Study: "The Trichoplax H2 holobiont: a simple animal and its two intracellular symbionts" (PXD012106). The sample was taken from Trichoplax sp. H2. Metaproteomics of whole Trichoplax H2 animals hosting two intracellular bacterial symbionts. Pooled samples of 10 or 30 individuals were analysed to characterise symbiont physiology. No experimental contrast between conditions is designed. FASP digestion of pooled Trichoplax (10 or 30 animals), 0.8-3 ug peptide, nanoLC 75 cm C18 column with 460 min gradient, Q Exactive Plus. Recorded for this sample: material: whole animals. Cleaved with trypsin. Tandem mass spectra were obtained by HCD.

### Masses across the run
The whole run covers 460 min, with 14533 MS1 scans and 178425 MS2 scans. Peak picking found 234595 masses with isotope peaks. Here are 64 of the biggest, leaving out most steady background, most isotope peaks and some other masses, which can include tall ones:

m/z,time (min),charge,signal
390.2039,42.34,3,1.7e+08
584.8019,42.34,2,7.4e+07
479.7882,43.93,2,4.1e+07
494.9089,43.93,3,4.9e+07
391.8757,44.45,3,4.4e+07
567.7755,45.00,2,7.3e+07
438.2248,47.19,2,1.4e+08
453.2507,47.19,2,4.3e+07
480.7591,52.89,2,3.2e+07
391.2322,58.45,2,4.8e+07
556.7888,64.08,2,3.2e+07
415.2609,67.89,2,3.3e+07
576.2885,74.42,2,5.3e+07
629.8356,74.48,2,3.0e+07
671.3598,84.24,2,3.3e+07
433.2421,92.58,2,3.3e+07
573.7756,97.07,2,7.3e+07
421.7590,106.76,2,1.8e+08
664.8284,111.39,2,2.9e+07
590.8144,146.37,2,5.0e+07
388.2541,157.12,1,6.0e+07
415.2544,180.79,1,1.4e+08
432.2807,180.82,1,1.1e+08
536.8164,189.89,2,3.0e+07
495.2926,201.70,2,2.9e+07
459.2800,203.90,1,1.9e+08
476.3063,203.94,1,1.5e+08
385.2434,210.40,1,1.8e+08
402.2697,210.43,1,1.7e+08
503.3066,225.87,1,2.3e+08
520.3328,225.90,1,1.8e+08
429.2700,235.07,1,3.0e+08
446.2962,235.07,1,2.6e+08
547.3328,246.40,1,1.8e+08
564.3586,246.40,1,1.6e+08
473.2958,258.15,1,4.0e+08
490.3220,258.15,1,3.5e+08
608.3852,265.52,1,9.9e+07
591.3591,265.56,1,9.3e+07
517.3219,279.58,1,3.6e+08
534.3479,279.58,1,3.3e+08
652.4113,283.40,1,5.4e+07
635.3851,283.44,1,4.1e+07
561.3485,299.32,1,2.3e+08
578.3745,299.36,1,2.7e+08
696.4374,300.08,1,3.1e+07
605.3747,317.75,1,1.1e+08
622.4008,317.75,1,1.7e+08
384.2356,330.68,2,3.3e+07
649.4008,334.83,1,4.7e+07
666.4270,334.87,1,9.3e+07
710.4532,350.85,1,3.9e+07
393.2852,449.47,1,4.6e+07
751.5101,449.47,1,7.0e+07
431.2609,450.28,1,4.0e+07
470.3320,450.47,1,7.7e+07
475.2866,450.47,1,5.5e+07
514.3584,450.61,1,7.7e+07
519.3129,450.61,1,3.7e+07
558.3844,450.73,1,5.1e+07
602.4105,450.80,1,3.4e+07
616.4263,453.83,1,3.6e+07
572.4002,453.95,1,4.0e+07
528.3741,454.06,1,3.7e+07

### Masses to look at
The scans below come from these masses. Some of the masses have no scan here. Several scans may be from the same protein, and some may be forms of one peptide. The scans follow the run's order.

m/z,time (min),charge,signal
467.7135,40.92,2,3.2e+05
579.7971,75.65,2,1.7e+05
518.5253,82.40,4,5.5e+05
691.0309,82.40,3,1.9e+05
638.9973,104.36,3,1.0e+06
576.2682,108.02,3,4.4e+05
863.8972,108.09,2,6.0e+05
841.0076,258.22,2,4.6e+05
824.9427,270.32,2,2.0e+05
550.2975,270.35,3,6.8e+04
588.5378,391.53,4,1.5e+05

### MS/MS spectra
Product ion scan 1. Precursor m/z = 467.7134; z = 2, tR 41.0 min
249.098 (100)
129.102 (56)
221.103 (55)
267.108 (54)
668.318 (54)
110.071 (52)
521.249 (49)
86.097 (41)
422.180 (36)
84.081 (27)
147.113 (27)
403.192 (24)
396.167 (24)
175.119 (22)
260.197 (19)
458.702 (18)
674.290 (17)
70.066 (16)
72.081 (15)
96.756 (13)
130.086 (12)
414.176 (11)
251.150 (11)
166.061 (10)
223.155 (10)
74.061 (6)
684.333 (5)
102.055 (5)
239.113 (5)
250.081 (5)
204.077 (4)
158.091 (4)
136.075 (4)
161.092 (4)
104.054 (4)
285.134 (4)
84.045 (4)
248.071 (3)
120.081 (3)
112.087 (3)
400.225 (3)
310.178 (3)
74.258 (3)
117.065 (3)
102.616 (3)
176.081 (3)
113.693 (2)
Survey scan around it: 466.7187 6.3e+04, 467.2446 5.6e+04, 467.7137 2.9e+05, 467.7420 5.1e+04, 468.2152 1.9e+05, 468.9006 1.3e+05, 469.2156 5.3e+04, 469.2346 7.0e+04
Peptide: EHFVSC[+57.0215]R - 0.99
Fragment ions: 72.081 immonium V, 84.045 immonium E-H2O, 102.055 a1, 110.071 immonium H, 112.087 immonium R-NH3, 120.081 immonium F, 158.091 y1-NH3, 175.119 y1, 239.113 a2, 248.071 SC[+57.0215] internal, 249.098 b2-H2O, 267.108 b2, 285.134 HF internal, 396.167 b3-H2O, 403.192 y6++, 414.176 b3, 422.180 y3, 521.249 y4, 668.318 y5

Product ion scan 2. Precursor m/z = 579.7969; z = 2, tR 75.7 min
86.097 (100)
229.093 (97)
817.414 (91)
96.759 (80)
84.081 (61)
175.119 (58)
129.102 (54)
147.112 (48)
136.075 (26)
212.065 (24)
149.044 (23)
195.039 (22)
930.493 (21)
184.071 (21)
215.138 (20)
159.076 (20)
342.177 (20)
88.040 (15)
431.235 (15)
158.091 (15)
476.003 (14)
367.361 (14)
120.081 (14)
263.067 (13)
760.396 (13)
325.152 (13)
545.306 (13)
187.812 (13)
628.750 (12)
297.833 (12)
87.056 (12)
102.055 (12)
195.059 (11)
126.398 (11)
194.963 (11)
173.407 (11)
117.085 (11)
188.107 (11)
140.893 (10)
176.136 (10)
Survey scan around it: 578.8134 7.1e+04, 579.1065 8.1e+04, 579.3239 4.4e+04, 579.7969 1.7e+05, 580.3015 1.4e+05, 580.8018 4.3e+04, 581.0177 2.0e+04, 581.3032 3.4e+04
Peptide: NNLGSELQQR - 0.99
Fragment ions: 86.097 immonium L/I, 87.056 a1, 102.055 immonium E, 158.091 y1-NH3, 175.119 y1, 212.065 b2-NH3, 229.093 b2, 325.152 b3-NH3, 342.177 b3, 431.235 y3, 760.396 y6, 817.414 y7, 930.493 y8

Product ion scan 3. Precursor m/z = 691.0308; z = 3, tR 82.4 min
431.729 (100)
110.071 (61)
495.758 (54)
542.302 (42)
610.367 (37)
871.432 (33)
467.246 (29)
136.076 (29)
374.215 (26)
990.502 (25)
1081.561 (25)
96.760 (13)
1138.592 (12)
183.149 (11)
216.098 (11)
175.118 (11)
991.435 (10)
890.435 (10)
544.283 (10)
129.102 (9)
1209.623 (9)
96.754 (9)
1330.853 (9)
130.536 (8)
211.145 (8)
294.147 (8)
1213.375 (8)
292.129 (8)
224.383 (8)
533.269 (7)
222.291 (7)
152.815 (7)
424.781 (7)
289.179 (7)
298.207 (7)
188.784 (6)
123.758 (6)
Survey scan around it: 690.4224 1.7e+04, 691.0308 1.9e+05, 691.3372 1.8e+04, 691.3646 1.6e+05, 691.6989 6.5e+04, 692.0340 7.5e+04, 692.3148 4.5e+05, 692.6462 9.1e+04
Peptide: RTLPAAHDAGPISNQPGNVR - 0.90
Fragment ions: 110.071 immonium H, 175.118 y1, 183.149 LP-CO internal, 211.145 LP internal, 374.215 b7++, 431.729 b8++, 467.246 b9++, 495.758 b10++, 542.302 y5, 544.283 b11++, 610.367 b6, 871.432 y8, 890.435 b18-H2O++, 990.502 b10, 1081.561 y10, 1138.592 y11, 1209.623 y12

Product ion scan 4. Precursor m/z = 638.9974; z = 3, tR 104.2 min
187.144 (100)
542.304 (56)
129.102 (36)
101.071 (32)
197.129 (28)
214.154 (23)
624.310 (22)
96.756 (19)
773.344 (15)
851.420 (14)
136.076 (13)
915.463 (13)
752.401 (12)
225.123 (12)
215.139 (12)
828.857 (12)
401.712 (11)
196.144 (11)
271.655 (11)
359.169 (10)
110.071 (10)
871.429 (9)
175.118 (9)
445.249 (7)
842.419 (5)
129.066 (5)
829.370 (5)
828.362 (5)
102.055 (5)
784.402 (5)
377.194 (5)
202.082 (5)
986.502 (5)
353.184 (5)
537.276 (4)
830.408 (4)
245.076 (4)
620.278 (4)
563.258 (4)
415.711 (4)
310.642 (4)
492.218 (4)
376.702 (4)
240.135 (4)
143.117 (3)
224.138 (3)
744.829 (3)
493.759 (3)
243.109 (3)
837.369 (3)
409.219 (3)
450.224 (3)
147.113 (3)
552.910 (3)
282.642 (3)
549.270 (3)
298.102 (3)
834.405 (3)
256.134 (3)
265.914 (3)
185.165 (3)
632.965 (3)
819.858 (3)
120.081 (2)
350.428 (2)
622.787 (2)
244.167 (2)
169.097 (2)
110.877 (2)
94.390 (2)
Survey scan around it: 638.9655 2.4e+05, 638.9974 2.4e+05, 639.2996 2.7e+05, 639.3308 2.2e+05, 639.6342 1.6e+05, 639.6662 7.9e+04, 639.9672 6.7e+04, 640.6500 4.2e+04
Relative to scan 3, the neutral mass is about 156.10 Da lighter. Recurring here: that scan's y1, y5 and y8. Shifted by that mass: scan 3's b10 to 834.405 (b9 here).
Peptide: TLPAAHDAGPISNQPGNVR - 0.90
Fragment ions: 101.071 immonium Q, 110.071 immonium H, 175.118 y1, 187.144 a2, 197.129 b2-H2O, 215.139 b2, 240.135 PAA internal, 271.655 y5++, 377.194 PAAH internal, 445.249 y4, 492.218 PAAHD internal, 542.304 y5, 563.258 PAAHDA internal, 784.402 y7, 834.405 b9, 842.419 y17-NH3++, 871.429 y8

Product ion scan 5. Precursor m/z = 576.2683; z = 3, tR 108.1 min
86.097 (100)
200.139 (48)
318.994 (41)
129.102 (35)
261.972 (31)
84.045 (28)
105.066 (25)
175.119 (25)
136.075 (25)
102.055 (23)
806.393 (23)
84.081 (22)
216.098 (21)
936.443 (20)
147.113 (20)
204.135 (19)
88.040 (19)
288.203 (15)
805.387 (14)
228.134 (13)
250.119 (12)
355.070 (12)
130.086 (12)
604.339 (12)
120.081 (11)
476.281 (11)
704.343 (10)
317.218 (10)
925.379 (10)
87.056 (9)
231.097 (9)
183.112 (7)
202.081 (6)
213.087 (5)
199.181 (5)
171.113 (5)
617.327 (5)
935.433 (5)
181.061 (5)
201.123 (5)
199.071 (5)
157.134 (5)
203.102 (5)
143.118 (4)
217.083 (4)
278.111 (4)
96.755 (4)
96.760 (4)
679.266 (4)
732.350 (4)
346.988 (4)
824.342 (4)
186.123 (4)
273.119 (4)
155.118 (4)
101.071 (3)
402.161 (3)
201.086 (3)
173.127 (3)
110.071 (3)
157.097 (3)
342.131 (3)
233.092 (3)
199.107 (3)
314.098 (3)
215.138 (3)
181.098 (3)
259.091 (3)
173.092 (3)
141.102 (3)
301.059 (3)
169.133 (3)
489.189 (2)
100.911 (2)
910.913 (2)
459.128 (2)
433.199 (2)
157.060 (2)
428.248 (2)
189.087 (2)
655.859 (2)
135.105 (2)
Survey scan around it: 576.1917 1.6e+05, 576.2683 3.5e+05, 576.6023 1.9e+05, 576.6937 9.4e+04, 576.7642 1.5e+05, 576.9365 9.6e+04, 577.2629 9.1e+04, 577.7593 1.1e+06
Peptide: NYNSEAIESDQSTIR - 0.99
Fragment ions: 84.045 immonium E-H2O, 86.097 immonium L/I, 87.056 a1, 88.040 immonium D, 101.071 immonium Q, 102.055 immonium E, 136.075 immonium Y, 175.119 y1, 186.123 y3-H2O++, 250.119 a2, 278.111 b2, 288.203 y2, 402.161 NSEA internal, 476.281 y4, 604.339 y5, 679.266 b6, 806.393 y7, 935.433 y8

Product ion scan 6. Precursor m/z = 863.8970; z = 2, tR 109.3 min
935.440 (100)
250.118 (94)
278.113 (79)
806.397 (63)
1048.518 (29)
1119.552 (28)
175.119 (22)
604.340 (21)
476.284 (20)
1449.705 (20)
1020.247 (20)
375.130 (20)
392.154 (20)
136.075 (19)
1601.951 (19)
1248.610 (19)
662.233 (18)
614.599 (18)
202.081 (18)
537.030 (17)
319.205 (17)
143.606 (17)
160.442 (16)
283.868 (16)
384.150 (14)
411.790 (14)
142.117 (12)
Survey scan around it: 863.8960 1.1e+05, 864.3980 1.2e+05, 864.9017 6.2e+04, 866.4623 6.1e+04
The same neutral mass as scan 5, in a different charge state. Recurring here: scan 5's b2, y1, y4, y5, y7 and y8.
Peptide: NYNSEAIESDQSTIR - 0.99
Fragment ions: 136.075 immonium Y, 175.119 y1, 202.081 NS internal, 250.118 a2, 278.113 b2, 375.130 b3-NH3, 392.154 b3, 476.284 y4, 604.340 y5, 662.233 b6-NH3, 806.397 y7, 935.440 y8, 1048.518 y9, 1119.552 y10, 1248.610 y11, 1449.705 y13

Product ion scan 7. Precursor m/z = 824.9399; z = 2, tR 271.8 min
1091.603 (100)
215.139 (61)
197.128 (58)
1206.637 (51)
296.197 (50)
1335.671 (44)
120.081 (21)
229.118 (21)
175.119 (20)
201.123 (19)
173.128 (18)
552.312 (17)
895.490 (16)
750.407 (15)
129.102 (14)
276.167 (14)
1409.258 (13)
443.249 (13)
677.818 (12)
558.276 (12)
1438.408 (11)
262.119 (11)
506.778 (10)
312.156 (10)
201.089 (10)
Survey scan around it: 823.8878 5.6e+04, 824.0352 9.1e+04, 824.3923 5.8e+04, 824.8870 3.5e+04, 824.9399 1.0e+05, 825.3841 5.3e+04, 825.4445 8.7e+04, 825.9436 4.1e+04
Peptide: LTVEDPVTLEYITR - 0.99
Fragment ions: 173.128 TV-CO internal, 175.119 y1, 197.128 b2-H2O, 201.123 TV internal, 215.139 b2, 229.118 VE internal, 276.167 y2, 296.197 b3-H2O, 312.156 DPV internal, 443.249 b4, 552.312 y4, 558.276 b5, 895.490 y7, 1091.603 y9, 1206.637 y10, 1335.671 y11

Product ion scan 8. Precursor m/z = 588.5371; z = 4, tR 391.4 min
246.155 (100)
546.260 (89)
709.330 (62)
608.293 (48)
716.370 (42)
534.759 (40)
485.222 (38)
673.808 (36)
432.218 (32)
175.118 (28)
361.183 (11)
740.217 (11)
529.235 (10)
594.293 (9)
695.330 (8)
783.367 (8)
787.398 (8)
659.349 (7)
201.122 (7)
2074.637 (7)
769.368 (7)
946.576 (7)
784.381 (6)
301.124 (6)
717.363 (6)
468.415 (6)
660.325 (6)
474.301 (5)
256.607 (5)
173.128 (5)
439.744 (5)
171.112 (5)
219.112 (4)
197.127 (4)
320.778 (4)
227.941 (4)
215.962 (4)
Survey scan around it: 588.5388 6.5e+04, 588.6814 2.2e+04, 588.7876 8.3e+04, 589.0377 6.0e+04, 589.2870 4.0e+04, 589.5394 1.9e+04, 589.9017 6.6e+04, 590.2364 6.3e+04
Peptide: KIC[+57.0215]SLDDHVFMAFAGLNADAR - 0.99
Fragment ions: 171.112 GL internal, 173.128 SL-CO internal, 175.118 y1, 201.122 SL internal, 219.112 AF internal, 246.155 y2, 361.183 y3, 432.218 y4, 485.222 b8++, 529.235 y5-NH3, 534.759 b9++, 546.260 y5, 608.293 b10++, 659.349 y6, 673.808 b11++, 709.330 b12++, 716.370 y7, 717.363 b6, 784.381 prec+++, 787.398 y8

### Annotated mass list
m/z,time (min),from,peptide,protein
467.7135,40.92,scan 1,EHFVSC[+57.0215]R,UBX domain-containing protein 4 (B3RQ85)
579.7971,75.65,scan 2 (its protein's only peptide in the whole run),NNLGSELQQR,Uncharacterized protein (B3RI83) (rests on one peptide)
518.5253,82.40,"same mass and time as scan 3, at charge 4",RTLPAAHDAGPISNQPGNVR,UBX domain-containing protein 4 (B3RQ85)
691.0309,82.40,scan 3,RTLPAAHDAGPISNQPGNVR,UBX domain-containing protein 4 (B3RQ85)
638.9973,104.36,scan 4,TLPAAHDAGPISNQPGNVR,UBX domain-containing protein 4 (B3RQ85)
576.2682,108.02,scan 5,NYNSEAIESDQSTIR,Proteasome subunit alpha type (B3S6N2)
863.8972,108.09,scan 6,NYNSEAIESDQSTIR,Proteasome subunit alpha type (B3S6N2)
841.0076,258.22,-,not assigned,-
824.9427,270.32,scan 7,LTVEDPVTLEYITR,Proteasome subunit alpha type (B3S6N2)
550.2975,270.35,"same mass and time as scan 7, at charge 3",LTVEDPVTLEYITR,Proteasome subunit alpha type (B3S6N2)
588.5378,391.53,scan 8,KIC[+57.0215]SLDDHVFMAFAGLNADAR,Proteasome subunit alpha type (B3S6N2)

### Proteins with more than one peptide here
- Scans 1, 3 and 4: 3 peptides of UBX domain-containing protein 4 (TRIADDRAFT_53813, B3RQ85, Trichoplax adhaerens). These scans cover residues 50-56 and 357-376 of its 416 residues.
- Scans 5, 6, 7 and 8: 3 peptides of Proteasome subunit alpha type (TRIADDRAFT_38177, B3S6N2, Trichoplax adhaerens). These scans cover residues 64-84, 99-112 and 178-192 of its 228 residues.